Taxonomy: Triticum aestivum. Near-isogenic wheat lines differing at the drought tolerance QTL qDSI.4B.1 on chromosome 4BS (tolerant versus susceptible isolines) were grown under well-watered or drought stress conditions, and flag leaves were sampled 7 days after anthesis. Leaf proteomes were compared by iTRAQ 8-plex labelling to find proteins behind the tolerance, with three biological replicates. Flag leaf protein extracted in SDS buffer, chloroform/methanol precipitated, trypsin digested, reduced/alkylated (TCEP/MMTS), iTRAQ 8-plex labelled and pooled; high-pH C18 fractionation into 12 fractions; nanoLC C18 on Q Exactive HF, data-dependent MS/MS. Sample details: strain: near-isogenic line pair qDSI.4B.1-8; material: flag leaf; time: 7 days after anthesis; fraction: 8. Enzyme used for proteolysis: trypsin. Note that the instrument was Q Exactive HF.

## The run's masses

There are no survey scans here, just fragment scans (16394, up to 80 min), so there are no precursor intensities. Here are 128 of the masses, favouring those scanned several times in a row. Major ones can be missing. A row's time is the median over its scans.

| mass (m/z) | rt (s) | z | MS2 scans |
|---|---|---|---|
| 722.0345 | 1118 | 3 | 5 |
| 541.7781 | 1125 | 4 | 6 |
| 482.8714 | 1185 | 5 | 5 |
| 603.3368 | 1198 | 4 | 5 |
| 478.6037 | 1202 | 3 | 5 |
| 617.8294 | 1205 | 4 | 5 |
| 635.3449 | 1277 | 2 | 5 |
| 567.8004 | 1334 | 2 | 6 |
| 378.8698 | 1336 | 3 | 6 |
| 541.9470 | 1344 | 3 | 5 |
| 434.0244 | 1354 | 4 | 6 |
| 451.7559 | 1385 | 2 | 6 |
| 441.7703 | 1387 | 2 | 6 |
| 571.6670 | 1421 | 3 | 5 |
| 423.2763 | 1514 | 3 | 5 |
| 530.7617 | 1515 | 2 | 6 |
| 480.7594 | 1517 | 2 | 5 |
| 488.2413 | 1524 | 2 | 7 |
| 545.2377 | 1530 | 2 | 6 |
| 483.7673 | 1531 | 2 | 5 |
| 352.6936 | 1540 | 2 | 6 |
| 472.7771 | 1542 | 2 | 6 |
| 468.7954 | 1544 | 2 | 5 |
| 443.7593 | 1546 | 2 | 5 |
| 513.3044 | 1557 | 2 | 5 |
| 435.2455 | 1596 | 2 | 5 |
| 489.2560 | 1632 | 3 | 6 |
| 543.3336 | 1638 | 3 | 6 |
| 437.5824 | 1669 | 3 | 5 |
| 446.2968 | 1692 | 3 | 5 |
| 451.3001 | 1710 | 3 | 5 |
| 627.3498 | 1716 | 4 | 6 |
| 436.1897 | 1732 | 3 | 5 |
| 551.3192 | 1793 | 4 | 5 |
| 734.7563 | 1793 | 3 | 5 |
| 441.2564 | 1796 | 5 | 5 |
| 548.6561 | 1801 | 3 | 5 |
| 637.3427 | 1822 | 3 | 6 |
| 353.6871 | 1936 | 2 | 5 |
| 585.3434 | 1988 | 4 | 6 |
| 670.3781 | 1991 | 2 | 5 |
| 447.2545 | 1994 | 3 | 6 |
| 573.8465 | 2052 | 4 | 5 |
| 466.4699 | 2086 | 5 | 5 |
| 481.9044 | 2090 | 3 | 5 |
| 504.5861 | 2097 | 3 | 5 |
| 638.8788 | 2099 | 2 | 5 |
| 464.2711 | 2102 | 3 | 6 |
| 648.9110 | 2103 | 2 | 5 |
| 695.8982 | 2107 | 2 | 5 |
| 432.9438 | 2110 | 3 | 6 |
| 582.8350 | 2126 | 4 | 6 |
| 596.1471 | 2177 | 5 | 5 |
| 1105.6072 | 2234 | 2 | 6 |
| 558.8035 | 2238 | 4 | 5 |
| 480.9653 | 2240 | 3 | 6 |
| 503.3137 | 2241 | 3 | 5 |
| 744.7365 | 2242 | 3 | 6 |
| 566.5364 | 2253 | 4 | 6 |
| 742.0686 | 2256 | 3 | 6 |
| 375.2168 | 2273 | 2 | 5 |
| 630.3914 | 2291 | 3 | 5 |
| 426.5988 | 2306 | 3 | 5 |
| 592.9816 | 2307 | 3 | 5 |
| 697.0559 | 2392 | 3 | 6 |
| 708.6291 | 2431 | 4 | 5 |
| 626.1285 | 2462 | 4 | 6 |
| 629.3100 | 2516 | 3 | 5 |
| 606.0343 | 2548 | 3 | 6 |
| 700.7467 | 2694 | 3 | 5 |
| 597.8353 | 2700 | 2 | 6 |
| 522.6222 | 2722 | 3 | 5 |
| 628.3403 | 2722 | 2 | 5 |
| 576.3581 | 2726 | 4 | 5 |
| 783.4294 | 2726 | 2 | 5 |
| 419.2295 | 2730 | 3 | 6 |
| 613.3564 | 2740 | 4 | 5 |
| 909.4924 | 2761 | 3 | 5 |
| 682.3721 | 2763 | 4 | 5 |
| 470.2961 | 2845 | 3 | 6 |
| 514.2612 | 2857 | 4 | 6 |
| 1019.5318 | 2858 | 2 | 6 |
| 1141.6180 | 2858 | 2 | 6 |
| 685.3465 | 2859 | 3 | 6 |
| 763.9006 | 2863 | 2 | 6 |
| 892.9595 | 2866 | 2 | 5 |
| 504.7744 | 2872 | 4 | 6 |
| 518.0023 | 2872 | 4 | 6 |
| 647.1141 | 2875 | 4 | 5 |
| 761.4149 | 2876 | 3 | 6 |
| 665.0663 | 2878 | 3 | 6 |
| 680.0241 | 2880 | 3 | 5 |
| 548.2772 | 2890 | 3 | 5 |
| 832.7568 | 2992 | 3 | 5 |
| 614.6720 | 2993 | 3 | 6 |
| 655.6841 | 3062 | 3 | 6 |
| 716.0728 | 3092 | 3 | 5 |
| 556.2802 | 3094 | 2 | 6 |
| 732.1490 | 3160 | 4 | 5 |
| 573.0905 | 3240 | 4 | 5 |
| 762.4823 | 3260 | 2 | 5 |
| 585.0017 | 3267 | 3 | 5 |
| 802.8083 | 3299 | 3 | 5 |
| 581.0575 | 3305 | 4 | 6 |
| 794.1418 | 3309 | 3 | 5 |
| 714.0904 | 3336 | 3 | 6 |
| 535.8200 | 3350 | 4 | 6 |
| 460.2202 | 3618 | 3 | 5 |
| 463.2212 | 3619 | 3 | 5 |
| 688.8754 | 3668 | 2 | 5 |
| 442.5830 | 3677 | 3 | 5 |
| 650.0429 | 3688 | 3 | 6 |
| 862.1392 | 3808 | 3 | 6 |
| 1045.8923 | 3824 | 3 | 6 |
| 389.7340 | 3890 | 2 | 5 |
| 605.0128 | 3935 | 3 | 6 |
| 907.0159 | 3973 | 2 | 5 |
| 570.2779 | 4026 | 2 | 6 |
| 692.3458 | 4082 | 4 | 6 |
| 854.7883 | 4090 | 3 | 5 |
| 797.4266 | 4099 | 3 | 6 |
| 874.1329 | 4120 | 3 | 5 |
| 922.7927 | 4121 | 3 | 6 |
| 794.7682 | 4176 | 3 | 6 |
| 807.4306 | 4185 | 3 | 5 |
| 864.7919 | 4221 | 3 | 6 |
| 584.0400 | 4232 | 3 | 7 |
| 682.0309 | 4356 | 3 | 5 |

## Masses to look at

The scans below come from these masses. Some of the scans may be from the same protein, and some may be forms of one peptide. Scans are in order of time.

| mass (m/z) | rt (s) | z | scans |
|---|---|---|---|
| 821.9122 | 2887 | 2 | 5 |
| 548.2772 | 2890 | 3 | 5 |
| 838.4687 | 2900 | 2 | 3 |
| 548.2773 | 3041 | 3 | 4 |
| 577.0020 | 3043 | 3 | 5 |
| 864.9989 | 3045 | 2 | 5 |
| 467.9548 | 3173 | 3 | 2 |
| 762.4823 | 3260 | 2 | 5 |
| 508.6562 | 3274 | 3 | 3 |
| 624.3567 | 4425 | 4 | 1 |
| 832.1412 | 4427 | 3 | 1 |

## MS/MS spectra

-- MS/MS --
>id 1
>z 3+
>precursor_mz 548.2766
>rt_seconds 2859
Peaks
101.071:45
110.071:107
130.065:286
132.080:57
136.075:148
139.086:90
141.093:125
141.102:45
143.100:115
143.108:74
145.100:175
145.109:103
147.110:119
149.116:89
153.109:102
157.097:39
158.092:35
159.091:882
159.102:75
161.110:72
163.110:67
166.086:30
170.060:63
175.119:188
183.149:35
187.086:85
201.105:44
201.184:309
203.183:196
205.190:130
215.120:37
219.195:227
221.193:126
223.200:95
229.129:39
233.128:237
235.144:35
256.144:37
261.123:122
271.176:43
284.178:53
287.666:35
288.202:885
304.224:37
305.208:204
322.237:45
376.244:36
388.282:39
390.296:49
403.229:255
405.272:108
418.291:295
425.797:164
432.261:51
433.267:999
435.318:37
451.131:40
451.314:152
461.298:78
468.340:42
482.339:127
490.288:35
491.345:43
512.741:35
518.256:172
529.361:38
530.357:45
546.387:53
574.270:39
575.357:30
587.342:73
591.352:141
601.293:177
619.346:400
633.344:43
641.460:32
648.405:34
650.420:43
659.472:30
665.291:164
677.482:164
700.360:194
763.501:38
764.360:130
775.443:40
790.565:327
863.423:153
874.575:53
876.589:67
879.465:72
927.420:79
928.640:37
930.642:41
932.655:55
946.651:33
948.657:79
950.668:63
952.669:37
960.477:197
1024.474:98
Putative IDs:
  (+304.21)-QWPYVM(+15.99)N(+0.98)DLR | firm
Protein: Oxygen-evolving enhancer protein 3, chloroplastic (CAMPLR22A2D_LOCUS2058, A0A9R1JFA6)
Annotated peaks:
mz,ion
433.267,b1
288.202,y2
159.091,imm W
619.346,b2
403.229,y3
960.477,y8-CH4SO
700.360,y6-CH4SO
175.119,y1
601.293,y5-CH4SO
518.256,y4
665.291,y5
863.423,y7-CH4SO
136.075,imm Y
591.352,a2
764.360,y6
405.272,a1
1024.474,y8
927.420,y7
879.465,b4
101.071,imm Q
271.176,y2-NH3
158.092,y1-NH3
512.741,y8²⁺

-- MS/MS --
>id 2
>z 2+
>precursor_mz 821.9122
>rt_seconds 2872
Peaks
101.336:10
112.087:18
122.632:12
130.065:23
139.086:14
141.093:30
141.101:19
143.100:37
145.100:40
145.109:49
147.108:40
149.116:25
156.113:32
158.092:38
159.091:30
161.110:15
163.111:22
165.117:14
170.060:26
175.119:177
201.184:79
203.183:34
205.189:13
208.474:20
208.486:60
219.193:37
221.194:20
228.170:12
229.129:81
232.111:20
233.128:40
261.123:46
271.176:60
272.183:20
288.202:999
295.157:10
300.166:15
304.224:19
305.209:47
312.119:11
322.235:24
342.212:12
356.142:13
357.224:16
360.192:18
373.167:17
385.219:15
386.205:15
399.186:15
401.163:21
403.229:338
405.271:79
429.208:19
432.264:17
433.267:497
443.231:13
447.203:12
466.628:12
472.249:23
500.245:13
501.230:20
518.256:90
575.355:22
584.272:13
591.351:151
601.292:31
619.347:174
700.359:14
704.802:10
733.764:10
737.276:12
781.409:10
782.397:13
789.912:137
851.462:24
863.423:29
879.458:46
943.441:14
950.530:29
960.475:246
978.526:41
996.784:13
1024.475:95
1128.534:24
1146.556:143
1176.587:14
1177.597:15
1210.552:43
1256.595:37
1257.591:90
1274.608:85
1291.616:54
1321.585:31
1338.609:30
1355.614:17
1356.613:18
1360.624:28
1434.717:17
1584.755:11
The same neutral mass as scan 1, in a different charge state and at about the same time. Shared peaks include scan 1's b1, b2, b4, y1, y2, y3, y4 and y8.
Putative IDs:
  (+304.21)-QWPYVM(+15.99)N(+0.98)DLR | firm
Protein: Oxygen-evolving enhancer protein 3, chloroplastic (CAMPLR22A2D_LOCUS2058, A0A9R1JFA6)
Annotated peaks:
mz,ion
288.202,y2
433.267,b1
403.229,y3
960.475,y8-CH4SO
175.119,y1
619.347,b2
591.351,a2
1146.556,y9-CH4SO
789.912,p-CH4SO²⁺
1024.475,y8
518.256,y4
405.271,a1
271.176,y2-NH3
1291.616,b8-CH4SO
305.209,cleaved tag
879.458,b4
261.123,internal PY
1210.552,y9
978.526,b5
233.128,internal PY-CO
158.092,y1-NH3
601.292,y5-CH4SO
1338.609,b8-NH3
159.091,imm W
863.423,y7-CH4SO
851.462,a4
501.230,y4-NH3
112.087,imm R-NH3
360.192,internal PYV
1356.613,b8 13C
1355.614,b8
386.205,y3-NH3
385.219,y3-H2O
700.359,y6-CH4SO
500.245,y4-H2O
447.203,internal WPY
737.276,internal PYVM(+15.99)N(+0.98)D

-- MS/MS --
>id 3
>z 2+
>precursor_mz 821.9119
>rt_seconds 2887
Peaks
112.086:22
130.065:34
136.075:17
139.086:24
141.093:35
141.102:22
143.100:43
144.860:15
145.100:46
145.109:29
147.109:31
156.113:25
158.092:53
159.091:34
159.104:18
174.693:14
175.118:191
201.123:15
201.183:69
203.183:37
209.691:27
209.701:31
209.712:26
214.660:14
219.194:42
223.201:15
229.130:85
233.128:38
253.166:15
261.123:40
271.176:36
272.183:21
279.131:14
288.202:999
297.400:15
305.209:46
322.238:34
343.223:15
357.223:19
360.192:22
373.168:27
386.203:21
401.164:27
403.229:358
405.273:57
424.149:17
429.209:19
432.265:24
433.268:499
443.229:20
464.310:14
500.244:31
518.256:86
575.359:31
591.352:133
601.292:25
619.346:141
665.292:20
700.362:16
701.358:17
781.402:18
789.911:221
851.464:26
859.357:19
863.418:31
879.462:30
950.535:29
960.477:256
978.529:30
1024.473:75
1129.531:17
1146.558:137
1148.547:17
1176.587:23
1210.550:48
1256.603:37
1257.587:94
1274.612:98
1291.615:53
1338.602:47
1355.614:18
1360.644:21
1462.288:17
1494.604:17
The same precursor as scan 2 and at about the same time. Recurring here: that scan's b5, b8, y1, y2, y3, y4, y8 and y9.
Putative IDs:
  (+304.21)-QWPYVM(+15.99)N(+0.98)DLR | firm
Protein: Oxygen-evolving enhancer protein 3, chloroplastic (CAMPLR22A2D_LOCUS2058, A0A9R1JFA6)
Annotated peaks:
mz,ion
288.202,y2
433.268,b1
403.229,y3
960.477,y8-CH4SO
789.911,p-CH4SO²⁺
175.118,y1
619.346,b2
1146.558,y9-CH4SO
591.352,a2
518.256,y4
1024.473,y8
405.273,a1
1291.615,b8-CH4SO
158.092,y1-NH3
1210.550,y9
1338.602,b8-NH3
305.209,cleaved tag
261.123,internal PY
233.128,internal PY-CO
271.176,y2-NH3
159.091,imm W
863.418,y7-CH4SO
500.244,y4-H2O
978.529,b5
879.462,b4
950.535,a5
851.464,a4
601.292,y5-CH4SO
1176.587,b7-CH4SO
112.086,imm R-NH3
360.192,internal PYV
386.203,y3-NH3
665.292,y5
1355.614,b8
136.075,imm Y
700.362,y6-CH4SO

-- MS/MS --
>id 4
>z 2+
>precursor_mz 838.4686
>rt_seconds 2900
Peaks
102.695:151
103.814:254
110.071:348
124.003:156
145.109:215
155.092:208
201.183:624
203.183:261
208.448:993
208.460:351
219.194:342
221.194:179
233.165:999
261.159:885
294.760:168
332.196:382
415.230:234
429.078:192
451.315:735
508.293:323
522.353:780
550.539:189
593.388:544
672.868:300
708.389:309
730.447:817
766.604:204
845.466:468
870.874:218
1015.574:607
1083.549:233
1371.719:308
Putative IDs:
  LFATLDGLDHAAK(+304.21) | firm
Protein: Oxygen-evolving enhancer protein 3, chloroplastic (CAMPLR22A2D_LOCUS2058, A0A9R1JFA6)
Annotated peaks:
mz,ion
233.165,a2
261.159,b2
730.447,y4
522.353,y2
451.315,y1
1015.574,y7
593.388,y3
845.466,y5
332.196,b3
110.071,imm H
508.293,y7²⁺
708.389,y11²⁺
672.868,y10²⁺
415.230,b4-H2O
1083.549,b10

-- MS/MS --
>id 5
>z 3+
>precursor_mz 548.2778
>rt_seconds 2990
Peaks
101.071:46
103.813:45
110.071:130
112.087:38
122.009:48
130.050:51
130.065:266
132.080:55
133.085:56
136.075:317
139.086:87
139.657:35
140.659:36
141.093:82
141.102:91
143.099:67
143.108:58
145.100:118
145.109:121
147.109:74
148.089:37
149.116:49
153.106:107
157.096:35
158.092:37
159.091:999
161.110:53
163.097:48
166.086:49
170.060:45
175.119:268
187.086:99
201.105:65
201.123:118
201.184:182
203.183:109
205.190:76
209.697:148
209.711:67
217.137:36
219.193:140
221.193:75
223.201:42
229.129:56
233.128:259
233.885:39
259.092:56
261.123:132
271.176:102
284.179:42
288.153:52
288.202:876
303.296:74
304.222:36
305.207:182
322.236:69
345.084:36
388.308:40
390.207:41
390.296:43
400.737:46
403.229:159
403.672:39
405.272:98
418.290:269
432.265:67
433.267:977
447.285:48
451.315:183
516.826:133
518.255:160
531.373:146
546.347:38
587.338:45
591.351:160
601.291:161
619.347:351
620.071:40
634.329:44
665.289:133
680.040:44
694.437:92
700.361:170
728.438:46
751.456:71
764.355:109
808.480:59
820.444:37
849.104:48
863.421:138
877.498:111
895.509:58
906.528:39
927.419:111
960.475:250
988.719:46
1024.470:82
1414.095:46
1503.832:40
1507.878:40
Same neutral mass as scan 2, in a different charge state, but 2 min later. Shared peaks include that scan's b1, b2, y1, y2, y3, y4 and y8.
Putative IDs:
  (+304.21)-QWPYVM(+15.99)N(+0.98)DLR | firm
Protein: Oxygen-evolving enhancer protein 3, chloroplastic (CAMPLR22A2D_LOCUS2058, A0A9R1JFA6)
Annotated peaks:
mz,ion
159.091,imm W
433.267,b1
288.202,y2
619.347,b2
136.075,imm Y
175.119,y1
233.128,internal PY-CO
960.475,y8-CH4SO
700.361,y6-CH4SO
601.291,y5-CH4SO
591.351,a2
518.255,y4
403.229,y3
863.421,y7-CH4SO
665.289,y5
261.123,internal PY
927.419,y7
764.355,y6
271.176,y2-NH3
405.272,a1
1024.470,y8
101.071,imm Q
112.087,imm R-NH3
158.092,y1-NH3

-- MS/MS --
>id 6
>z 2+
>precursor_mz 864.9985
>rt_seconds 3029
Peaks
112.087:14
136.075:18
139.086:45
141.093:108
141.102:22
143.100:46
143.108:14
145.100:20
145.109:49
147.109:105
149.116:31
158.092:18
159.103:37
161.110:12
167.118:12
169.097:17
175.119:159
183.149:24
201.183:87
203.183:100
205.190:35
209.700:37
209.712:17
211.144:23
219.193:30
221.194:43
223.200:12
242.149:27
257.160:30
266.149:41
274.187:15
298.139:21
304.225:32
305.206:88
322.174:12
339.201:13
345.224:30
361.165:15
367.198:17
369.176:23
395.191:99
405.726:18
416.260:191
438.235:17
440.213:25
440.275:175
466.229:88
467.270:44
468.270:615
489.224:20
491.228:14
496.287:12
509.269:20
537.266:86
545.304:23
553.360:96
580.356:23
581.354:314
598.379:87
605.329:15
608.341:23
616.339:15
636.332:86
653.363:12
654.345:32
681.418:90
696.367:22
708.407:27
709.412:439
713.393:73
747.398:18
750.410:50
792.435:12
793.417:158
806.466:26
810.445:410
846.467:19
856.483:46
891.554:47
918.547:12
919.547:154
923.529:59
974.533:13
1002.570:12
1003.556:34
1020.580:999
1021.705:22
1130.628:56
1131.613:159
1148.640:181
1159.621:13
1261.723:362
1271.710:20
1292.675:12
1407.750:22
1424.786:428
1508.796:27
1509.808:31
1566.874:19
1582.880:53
Putative IDs:
  (+304.21)-YLQPLPPAEAAVR | firm
Protein: Oxygen-evolving enhancer protein 3, chloroplastic (CAMPLR22A2D_LOCUS2058, A0A9R1JFA6)
Annotated peaks:
mz,ion
1020.580,y10
468.270,b1
709.412,b3
810.445,y8
1261.723,y12
581.354,b2
416.260,y4
1148.640,y11
175.119,y1
1131.613,y11-NH3
793.417,y8-NH3
919.547,b5
395.191,internal PPAE
553.360,a2
681.418,a3
466.229,internal PPAEA
537.266,internal PPAEAA
713.393,y7
923.529,y9
1130.628,y11-H2O
891.554,a5
856.483,p-NH3²⁺
266.149,internal PPA
1003.556,y10-NH3
345.224,y3
257.160,y2-NH3
242.149,internal LQ
806.466,b4
440.213,internal PAEAA
183.149,internal PL-CO
545.304,y5
211.144,internal PL
369.176,internal PAEA
696.367,y7-NH3
141.102,internal PA-CO
298.139,internal PAE
405.726,y8²⁺
136.075,imm Y
158.092,y1-NH3
169.097,internal PA
605.329,internal PLPPAE
274.187,y2
616.339,y6
112.087,imm R-NH3
339.201,internal LQP
792.435,y8-H2O
1002.570,y10-H2O

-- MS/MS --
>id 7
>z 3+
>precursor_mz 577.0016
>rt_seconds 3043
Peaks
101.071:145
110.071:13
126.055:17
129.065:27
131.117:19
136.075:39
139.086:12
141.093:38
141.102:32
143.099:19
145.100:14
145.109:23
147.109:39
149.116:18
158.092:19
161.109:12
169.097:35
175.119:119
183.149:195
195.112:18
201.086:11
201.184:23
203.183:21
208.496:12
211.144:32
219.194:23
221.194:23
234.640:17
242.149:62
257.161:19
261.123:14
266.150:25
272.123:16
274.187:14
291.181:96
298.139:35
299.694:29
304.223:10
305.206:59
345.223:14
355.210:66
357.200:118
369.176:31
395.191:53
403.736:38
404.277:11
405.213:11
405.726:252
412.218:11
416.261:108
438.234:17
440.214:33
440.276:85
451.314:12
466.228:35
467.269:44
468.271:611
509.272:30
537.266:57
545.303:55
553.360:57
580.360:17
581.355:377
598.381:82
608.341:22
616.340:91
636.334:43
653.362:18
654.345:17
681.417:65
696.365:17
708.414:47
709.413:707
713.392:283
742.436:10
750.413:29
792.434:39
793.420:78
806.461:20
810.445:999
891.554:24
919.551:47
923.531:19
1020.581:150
Same neutral mass as scan 6, in a different charge state and at about the same time. The peaks in common include scan 6's y4, y5, y6, y7, y8, y8²⁺, y9 and y10.
Putative IDs:
  (+304.21)-YLQPLPPAEAAVR | firm
Protein: Oxygen-evolving enhancer protein 3, chloroplastic (CAMPLR22A2D_LOCUS2058, A0A9R1JFA6)
Annotated peaks:
mz,ion
810.445,y8
709.413,b3
468.271,b1
581.355,b2
713.392,y7
405.726,y8²⁺
183.149,internal PL-CO
1020.581,y10
101.071,imm Q
175.119,y1
357.200,y7²⁺
416.261,y4
616.340,y6
440.276,a1
793.420,y8-NH3
681.417,a3
242.149,internal LQ
553.360,a2
537.266,internal PPAEAA
545.303,y5
395.191,internal PPAE
919.551,b5
792.434,y8-H2O
136.075,imm Y
169.097,internal PA
298.139,internal PAE
466.228,internal PPAEA
440.214,internal PAEAA
211.144,internal PL
141.102,internal PA-CO
369.176,internal PAEA
266.150,internal PPA
891.554,a5
257.161,y2-NH3
923.531,y9
158.092,y1-NH3
195.112,internal PP
696.365,y7-NH3
272.123,internal AEA
345.223,y3
274.187,y2
201.086,internal AE

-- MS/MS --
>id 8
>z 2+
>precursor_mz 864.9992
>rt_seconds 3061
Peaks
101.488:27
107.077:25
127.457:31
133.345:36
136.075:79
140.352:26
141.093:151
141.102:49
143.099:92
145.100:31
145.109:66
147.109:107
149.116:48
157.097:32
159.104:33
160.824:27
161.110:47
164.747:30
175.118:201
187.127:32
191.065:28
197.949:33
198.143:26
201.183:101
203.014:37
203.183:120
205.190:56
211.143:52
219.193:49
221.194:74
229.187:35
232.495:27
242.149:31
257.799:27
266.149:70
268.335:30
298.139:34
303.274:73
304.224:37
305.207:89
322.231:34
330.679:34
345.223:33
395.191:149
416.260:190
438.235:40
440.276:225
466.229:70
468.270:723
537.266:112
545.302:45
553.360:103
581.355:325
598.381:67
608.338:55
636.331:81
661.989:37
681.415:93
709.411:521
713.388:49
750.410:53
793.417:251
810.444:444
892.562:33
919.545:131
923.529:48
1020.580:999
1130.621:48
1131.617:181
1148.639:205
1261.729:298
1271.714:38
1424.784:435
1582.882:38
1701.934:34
The same neutral mass as scan 7, at another charge and at about the same time. The peaks in common include that scan's y1, y3, y4, y5, y7, y8, y9 and y10.
Putative IDs:
  (+304.21)-YLQPLPPAEAAVR | firm
Protein: Oxygen-evolving enhancer protein 3, chloroplastic (CAMPLR22A2D_LOCUS2058, A0A9R1JFA6)
Annotated peaks:
mz,ion
1020.580,y10
468.270,b1
709.411,b3
810.444,y8
581.355,b2
1261.729,y12
793.417,y8-NH3
440.276,a1
1148.639,y11
175.118,y1
416.260,y4
1131.617,y11-NH3
395.191,internal PPAE
919.545,b5
537.266,internal PPAEAA
553.360,a2
681.415,a3
136.075,imm Y
466.229,internal PPAEA
266.149,internal PPA
211.143,internal PL
713.388,y7
923.529,y9
1130.621,y11-H2O
545.302,y5
298.139,internal PAE
345.223,y3
242.149,internal LQ

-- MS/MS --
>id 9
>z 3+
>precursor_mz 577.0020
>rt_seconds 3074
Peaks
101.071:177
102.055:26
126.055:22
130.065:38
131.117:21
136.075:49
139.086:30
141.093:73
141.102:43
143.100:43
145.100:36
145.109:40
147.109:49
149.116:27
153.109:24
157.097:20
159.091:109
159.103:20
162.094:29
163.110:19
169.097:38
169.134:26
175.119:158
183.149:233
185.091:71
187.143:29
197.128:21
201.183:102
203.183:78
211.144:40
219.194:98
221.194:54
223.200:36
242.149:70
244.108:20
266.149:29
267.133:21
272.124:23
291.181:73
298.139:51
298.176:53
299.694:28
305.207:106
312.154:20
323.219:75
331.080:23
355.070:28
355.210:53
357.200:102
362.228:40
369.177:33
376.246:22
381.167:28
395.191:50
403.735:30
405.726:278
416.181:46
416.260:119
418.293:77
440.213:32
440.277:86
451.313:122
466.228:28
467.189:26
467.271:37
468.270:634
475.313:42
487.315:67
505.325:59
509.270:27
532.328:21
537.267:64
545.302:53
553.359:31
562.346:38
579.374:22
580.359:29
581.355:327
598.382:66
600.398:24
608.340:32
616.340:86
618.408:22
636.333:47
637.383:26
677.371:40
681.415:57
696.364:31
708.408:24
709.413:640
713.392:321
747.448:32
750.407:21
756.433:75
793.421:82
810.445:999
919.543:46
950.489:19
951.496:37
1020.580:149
Same neutral mass as scan 8, in a different charge state and at about the same time. The peaks in common include that scan's b2, b3, y1, y4, y5, y7, y8 and y10.
Putative IDs:
  (+304.21)-YLQPLPPAEAAVR | firm
Protein: Oxygen-evolving enhancer protein 3, chloroplastic (CAMPLR22A2D_LOCUS2058, A0A9R1JFA6)
Annotated peaks:
mz,ion
810.445,y8
709.413,b3
468.270,b1
581.355,b2
713.392,y7
405.726,y8²⁺
183.149,internal PL-CO
101.071,imm Q
175.119,y1
1020.580,y10
416.260,y4
357.200,y7²⁺
440.277,a1
616.340,y6
793.421,y8-NH3
242.149,internal LQ
537.267,internal PPAEAA
681.415,a3
545.302,y5
298.139,internal PAE
395.191,internal PPAE
136.075,imm Y
141.102,internal PA-CO
211.144,internal PL
169.097,internal PA
369.177,internal PAEA
440.213,internal PAEAA
553.359,a2
696.364,y7-NH3
266.149,internal PPA
466.228,internal PPAEA
102.055,imm E
272.124,internal AEA

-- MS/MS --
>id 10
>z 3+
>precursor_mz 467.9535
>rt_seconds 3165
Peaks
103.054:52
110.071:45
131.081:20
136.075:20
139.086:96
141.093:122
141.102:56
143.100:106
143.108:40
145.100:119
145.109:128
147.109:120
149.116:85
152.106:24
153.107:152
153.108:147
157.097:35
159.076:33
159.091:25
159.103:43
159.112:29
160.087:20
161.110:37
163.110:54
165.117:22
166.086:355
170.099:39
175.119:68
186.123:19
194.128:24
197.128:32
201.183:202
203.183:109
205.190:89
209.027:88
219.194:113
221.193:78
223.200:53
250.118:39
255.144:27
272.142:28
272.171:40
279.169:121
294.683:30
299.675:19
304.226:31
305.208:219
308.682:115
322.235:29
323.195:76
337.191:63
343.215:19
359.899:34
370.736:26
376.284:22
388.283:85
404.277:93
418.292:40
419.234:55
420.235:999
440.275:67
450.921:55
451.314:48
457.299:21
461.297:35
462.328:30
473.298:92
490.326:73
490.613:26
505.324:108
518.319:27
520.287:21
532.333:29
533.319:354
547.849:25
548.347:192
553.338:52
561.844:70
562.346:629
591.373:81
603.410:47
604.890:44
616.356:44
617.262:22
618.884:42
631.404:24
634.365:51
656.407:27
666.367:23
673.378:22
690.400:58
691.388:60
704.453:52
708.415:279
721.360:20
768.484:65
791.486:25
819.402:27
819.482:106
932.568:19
Putative IDs:
  (+304.21)-DLTGK(+304.21)LF | good
Protein: Oxygen-evolving enhancer protein 3, chloroplastic (CAMPLR22A2D_LOCUS2058, A0A9R1JFA6)
Annotated peaks:
mz,ion
420.235,b1
562.346,b5²⁺
166.086,y1
533.319,b2
305.208,cleaved tag
279.169,y2
505.324,a2
591.373,internal TGK(+304.21)
768.484,y4
691.388,b4
553.338,b5-H2O²⁺
704.453,internal LTGK(+304.21)
634.365,b3
603.410,internal GK(+304.21)L
616.356,b3-H2O
618.884,b6²⁺
673.378,b4-H2O

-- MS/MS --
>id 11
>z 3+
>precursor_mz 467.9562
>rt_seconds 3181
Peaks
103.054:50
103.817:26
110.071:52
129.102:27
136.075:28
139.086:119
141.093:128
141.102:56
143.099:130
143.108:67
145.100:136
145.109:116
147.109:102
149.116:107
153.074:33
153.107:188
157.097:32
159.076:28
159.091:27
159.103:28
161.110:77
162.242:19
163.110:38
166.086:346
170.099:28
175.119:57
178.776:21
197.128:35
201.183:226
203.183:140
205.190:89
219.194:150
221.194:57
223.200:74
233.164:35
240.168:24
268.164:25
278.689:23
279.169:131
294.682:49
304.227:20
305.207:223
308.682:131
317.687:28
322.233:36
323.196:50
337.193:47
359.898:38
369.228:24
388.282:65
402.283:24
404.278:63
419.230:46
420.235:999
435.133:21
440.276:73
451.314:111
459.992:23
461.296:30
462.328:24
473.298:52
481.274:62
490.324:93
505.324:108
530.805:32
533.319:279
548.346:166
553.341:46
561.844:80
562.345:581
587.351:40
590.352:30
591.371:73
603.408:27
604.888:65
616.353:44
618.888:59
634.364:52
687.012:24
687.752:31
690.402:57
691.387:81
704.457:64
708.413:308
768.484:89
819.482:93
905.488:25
The same precursor as scan 10 and at about the same time. Recurring here: scan 10's b2, b3, b4, b5²⁺, b6²⁺, y1, y2 and y4.
Putative IDs:
  (+304.21)-DLTGK(+304.21)LF | firm
Protein: Oxygen-evolving enhancer protein 3, chloroplastic (CAMPLR22A2D_LOCUS2058, A0A9R1JFA6)
Annotated peaks:
mz,ion
420.235,b1
562.345,b5²⁺
166.086,y1
533.319,b2
305.207,cleaved tag
279.169,y2
505.324,a2
768.484,y4
691.387,b4
591.371,internal TGK(+304.21)
704.457,internal LTGK(+304.21)
618.888,b6²⁺
634.364,b3
553.341,b5-H2O²⁺
616.353,b3-H2O
603.408,internal GK(+304.21)L

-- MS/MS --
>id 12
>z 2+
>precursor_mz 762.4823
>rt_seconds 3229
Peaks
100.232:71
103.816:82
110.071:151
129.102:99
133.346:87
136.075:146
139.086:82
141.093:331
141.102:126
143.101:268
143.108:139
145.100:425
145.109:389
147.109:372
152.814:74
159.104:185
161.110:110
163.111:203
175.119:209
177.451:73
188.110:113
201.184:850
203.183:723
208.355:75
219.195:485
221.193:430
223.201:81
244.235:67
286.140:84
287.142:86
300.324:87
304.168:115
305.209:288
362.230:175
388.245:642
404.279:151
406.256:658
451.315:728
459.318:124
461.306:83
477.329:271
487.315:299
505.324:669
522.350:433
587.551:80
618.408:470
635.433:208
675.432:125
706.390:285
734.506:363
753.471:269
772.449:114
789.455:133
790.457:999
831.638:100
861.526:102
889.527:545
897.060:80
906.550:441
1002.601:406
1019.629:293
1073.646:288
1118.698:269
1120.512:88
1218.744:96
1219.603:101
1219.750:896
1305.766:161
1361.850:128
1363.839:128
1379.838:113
Putative IDs:
  (+304.21)-TVLGDVLAK(+304.21) | firm
Protein: Oxygen-evolving enhancer protein 3, chloroplastic (CAMPLR22A2D_LOCUS2058, A0A9R1JFA6)
Annotated peaks:
mz,ion
790.457,b5
451.315,y1
505.324,b2
406.256,b1
889.527,b6
618.408,b3
906.550,y6
522.350,y2
1002.601,b7
734.506,y4
487.315,b2-H2O
1019.629,y7
1073.646,b8
305.209,cleaved tag
477.329,a2
753.471,p-H2O²⁺
1118.698,y8
635.433,y3
675.432,b4
772.449,b5-H2O
861.526,a6
286.140,internal LGD

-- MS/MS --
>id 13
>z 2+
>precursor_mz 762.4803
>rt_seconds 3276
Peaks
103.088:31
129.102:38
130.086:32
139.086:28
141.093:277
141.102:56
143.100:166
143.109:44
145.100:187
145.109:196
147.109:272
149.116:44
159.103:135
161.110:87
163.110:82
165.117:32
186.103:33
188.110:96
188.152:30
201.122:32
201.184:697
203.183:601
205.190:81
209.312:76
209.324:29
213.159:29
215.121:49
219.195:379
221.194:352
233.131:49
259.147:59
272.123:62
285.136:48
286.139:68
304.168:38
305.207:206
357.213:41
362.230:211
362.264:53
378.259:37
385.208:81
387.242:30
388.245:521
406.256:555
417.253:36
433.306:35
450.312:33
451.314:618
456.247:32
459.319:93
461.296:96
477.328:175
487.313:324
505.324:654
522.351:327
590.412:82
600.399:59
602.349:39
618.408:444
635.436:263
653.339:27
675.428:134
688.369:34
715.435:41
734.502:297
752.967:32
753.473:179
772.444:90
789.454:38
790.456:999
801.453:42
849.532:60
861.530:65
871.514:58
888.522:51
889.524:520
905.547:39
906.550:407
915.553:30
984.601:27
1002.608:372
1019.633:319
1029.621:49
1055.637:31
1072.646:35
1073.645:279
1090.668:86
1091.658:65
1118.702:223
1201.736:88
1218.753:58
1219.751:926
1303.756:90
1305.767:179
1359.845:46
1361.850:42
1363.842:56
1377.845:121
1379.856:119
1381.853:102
Same precursor as scan 12. The peaks in common include scan 12's b8, y1, y2, y3, y4, y6, y7 and y8.
Putative IDs:
  (+304.21)-TVLGDVLAK(+304.21) | firm
Protein: Oxygen-evolving enhancer protein 3, chloroplastic (CAMPLR22A2D_LOCUS2058, A0A9R1JFA6)
Annotated peaks:
mz,ion
790.456,b5
505.324,b2
451.314,y1
406.256,b1
889.524,b6
618.408,b3
906.550,y6
1002.608,b7
522.351,y2
487.313,b2-H2O
1019.633,y7
734.502,y4
1073.645,b8
635.436,y3
1118.702,y8
753.473,p-H2O²⁺
477.328,a2
675.428,b4
772.444,b5-H2O
590.412,a3
385.208,internal VLGD
286.139,internal LGD
861.530,a6
272.123,internal GDV
849.532,y5
600.399,b3-H2O
871.514,b6-H2O
378.259,a1
433.306,y1-H2O
1055.637,b8-H2O
213.159,internal VL
984.601,b7-H2O

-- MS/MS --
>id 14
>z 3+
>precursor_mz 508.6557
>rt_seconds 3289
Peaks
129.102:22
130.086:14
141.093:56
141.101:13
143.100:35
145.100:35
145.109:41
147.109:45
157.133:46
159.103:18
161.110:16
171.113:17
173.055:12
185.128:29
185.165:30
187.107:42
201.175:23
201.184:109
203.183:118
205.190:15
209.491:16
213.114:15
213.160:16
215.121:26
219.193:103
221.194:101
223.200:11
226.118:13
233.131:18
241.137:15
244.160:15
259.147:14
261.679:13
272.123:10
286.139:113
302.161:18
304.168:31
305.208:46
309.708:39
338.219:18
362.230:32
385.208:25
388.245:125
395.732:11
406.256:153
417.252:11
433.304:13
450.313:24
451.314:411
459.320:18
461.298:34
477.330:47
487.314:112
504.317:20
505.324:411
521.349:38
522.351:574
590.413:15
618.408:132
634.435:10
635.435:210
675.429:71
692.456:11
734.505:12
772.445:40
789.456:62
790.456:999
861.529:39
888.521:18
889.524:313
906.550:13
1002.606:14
The same neutral mass as scan 13, in a different charge state and at about the same time. Shared peaks include scan 13's b5, b6, b7, y1, y2, y3, y4 and y6.
Putative IDs:
  (+304.21)-TVLGDVLAK(+304.21) | firm
Protein: Oxygen-evolving enhancer protein 3, chloroplastic (CAMPLR22A2D_LOCUS2058, A0A9R1JFA6)
Annotated peaks:
mz,ion
790.456,b5
522.351,y2
451.314,y1
505.324,b2
889.524,b6
635.435,y3
406.256,b1
618.408,b3
286.139,internal LGD
487.314,b2-H2O
675.429,b4
477.330,a2
305.208,cleaved tag
157.133,internal LA-CO
772.445,b5-H2O
309.708,y3-NH3²⁺
861.529,a6
185.165,internal VL-CO
185.128,internal LA
385.208,internal VLGD
171.113,internal LG
213.160,internal VL
590.413,a3
1002.606,b7
906.550,y6
261.679,y2²⁺
433.304,y1-H2O
734.505,y4
173.055,internal GD
272.123,internal GDV

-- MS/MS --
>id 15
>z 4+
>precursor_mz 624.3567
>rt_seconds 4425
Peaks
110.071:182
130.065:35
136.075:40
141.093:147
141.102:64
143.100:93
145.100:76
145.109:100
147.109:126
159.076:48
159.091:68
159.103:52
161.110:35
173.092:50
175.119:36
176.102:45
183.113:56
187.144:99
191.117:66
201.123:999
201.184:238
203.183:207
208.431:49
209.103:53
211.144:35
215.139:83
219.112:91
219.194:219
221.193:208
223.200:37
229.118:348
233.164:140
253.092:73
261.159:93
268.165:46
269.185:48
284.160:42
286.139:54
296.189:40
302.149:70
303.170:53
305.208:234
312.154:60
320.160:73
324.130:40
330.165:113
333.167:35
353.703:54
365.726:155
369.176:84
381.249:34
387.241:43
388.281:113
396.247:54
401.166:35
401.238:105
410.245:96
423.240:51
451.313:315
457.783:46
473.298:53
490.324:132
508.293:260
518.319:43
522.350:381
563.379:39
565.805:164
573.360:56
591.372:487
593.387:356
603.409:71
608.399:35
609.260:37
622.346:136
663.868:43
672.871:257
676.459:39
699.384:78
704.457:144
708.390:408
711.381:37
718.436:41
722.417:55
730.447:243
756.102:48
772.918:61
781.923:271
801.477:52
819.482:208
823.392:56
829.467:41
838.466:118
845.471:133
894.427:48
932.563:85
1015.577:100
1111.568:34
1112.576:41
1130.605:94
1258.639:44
Against scan 4, this peptide measures about 818.48 Da heavier. Recurring here: scan 4's y2, y3, y4, y5, y7, y7²⁺, y10²⁺ and y11²⁺.
Putative IDs:
  DLTGK(+304.21)LFATLDGLDHAAK(+304.21) | firm
Protein: Oxygen-evolving enhancer protein 3, chloroplastic (CAMPLR22A2D_LOCUS2058, A0A9R1JFA6)
Annotated peaks:
mz,ion
201.123,a2
591.372,internal TGK(+304.21)
708.390,y11²⁺
522.350,y2
593.387,y3
229.118,b2
451.313,y1
781.923,y12²⁺
508.293,y7²⁺
672.871,y10²⁺
730.447,y4
305.208,cleaved tag
819.482,b5
110.071,imm H
565.805,y8²⁺
365.726,y4²⁺
704.457,internal LTGK(+304.21)
233.164,internal LF-CO
622.346,y9²⁺
845.471,y5
490.324,internal GK(+304.21)
838.466,y13²⁺
330.165,b3
401.238,b5-H2O²⁺
1015.577,y7
187.144,internal LT-CO
410.245,b5²⁺
1130.605,y8
261.159,internal LF
219.112,internal FA
932.563,b6
369.176,b4-H2O
215.139,internal LT
699.384,y11-H2O²⁺
320.160,internal FAT
253.092,internal DH
603.409,internal GK(+304.21)L
302.149,internal FAT-H2O
191.117,internal FA-CO
772.918,y12-H2O²⁺
312.154,b3-H2O
573.360,internal TGK(+304.21)-H2O
722.417,y15³⁺
286.139,internal LDG
209.103,internal HA
801.477,b5-H2O
423.240,y5²⁺
173.092,internal AT
756.102,y16³⁺
159.076,internal TG
457.783,b6-H2O²⁺
663.868,y10-H2O²⁺
829.467,y13-H2O²⁺
324.130,internal DHA
401.166,internal DGLD

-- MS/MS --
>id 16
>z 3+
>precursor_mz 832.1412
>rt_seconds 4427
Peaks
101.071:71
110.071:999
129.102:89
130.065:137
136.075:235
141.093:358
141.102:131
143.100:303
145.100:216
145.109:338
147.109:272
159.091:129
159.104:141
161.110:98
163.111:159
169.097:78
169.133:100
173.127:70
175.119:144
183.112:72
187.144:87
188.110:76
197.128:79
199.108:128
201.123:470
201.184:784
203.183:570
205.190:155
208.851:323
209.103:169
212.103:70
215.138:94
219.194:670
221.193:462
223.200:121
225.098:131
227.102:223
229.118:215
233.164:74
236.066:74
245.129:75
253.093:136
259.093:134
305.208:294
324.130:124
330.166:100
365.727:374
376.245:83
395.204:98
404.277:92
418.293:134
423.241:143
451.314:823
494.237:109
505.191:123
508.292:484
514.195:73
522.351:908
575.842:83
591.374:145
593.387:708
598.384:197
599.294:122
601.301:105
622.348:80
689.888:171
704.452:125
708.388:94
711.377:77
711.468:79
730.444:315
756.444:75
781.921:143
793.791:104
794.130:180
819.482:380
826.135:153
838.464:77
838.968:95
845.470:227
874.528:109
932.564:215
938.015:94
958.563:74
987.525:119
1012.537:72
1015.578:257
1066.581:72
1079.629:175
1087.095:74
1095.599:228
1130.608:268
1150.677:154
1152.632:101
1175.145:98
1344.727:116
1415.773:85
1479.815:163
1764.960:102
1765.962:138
The same neutral mass as scan 15, in a different charge state and at about the same time. The peaks in common include that scan's y5²⁺, y7, y7²⁺, y8, y9²⁺, y11²⁺, y12²⁺ and y13²⁺.
Putative IDs:
  DLTGK(+304.21)LFATLDGLDHAAK(+304.21) | firm
Protein: Oxygen-evolving enhancer protein 3, chloroplastic (CAMPLR22A2D_LOCUS2058, A0A9R1JFA6)
Annotated peaks:
mz,ion
110.071,imm H
522.351,y2
451.314,y1
593.387,y3
508.292,y7²⁺
201.123,a2
819.482,b5
365.727,y4²⁺
730.444,y4
305.208,cleaved tag
1130.608,y8
1015.578,y7
845.470,y5
229.118,b2
932.564,b6
794.130,y17³⁺ 13C
1079.629,b7
209.103,internal HA
1479.815,b11
1150.677,b8
826.135,p-H2O³⁺
591.374,internal TGK(+304.21)
781.921,y12²⁺
423.241,y5²⁺
1765.962,b14 13C
253.093,internal DH
225.098,internal DH-CO
704.452,internal LTGK(+304.21)
324.130,internal DHA
1344.727,y10
793.791,y17³⁺
1764.960,b14
330.166,b3
838.968,y13²⁺ 13C
708.388,y11²⁺
215.138,internal LT
187.144,internal LT-CO
1415.773,y11
575.842,b8²⁺
622.348,y9²⁺
197.128,internal LT-H2O
838.464,y13²⁺
958.563,y6

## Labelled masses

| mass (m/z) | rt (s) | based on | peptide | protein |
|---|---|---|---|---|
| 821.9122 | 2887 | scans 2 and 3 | (+304.21)-QWPYVM(+15.99)N(+0.98)DLR | Oxygen-evolving enhancer protein 3, chloroplastic (A0A9R1JFA6) |
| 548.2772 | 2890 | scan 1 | (+304.21)-QWPYVM(+15.99)N(+0.98)DLR | Oxygen-evolving enhancer protein 3, chloroplastic (A0A9R1JFA6) |
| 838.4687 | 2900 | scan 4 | LFATLDGLDHAAK(+304.21) | Oxygen-evolving enhancer protein 3, chloroplastic (A0A9R1JFA6) |
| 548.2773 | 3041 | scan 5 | (+304.21)-QWPYVM(+15.99)N(+0.98)DLR | Oxygen-evolving enhancer protein 3, chloroplastic (A0A9R1JFA6) |
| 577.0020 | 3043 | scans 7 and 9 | (+304.21)-YLQPLPPAEAAVR | Oxygen-evolving enhancer protein 3, chloroplastic (A0A9R1JFA6) |
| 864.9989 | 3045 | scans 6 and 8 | (+304.21)-YLQPLPPAEAAVR | Oxygen-evolving enhancer protein 3, chloroplastic (A0A9R1JFA6) |
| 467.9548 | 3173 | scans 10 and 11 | (+304.21)-DLTGK(+304.21)LF | Oxygen-evolving enhancer protein 3, chloroplastic (A0A9R1JFA6) |
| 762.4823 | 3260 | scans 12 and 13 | (+304.21)-TVLGDVLAK(+304.21) | Oxygen-evolving enhancer protein 3, chloroplastic (A0A9R1JFA6) |
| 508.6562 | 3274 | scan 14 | (+304.21)-TVLGDVLAK(+304.21) | Oxygen-evolving enhancer protein 3, chloroplastic (A0A9R1JFA6) |
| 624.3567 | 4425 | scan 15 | DLTGK(+304.21)LFATLDGLDHAAK(+304.21) | Oxygen-evolving enhancer protein 3, chloroplastic (A0A9R1JFA6) |
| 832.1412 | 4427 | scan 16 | DLTGK(+304.21)LFATLDGLDHAAK(+304.21) | Oxygen-evolving enhancer protein 3, chloroplastic (A0A9R1JFA6) |

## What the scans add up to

- Scans 1, 2, 3, 4, 5, 6, 7, 8, 9, 10, 11, 12, 13, 14, 15 and 16: 6 peptides of Oxygen-evolving enhancer protein 3, chloroplastic (CAMPLR22A2D_LOCUS2058, A0A9R1JFA6). These scans cover residues 103-115, 134-143, 171-188 and 204-212 of its 214 residues.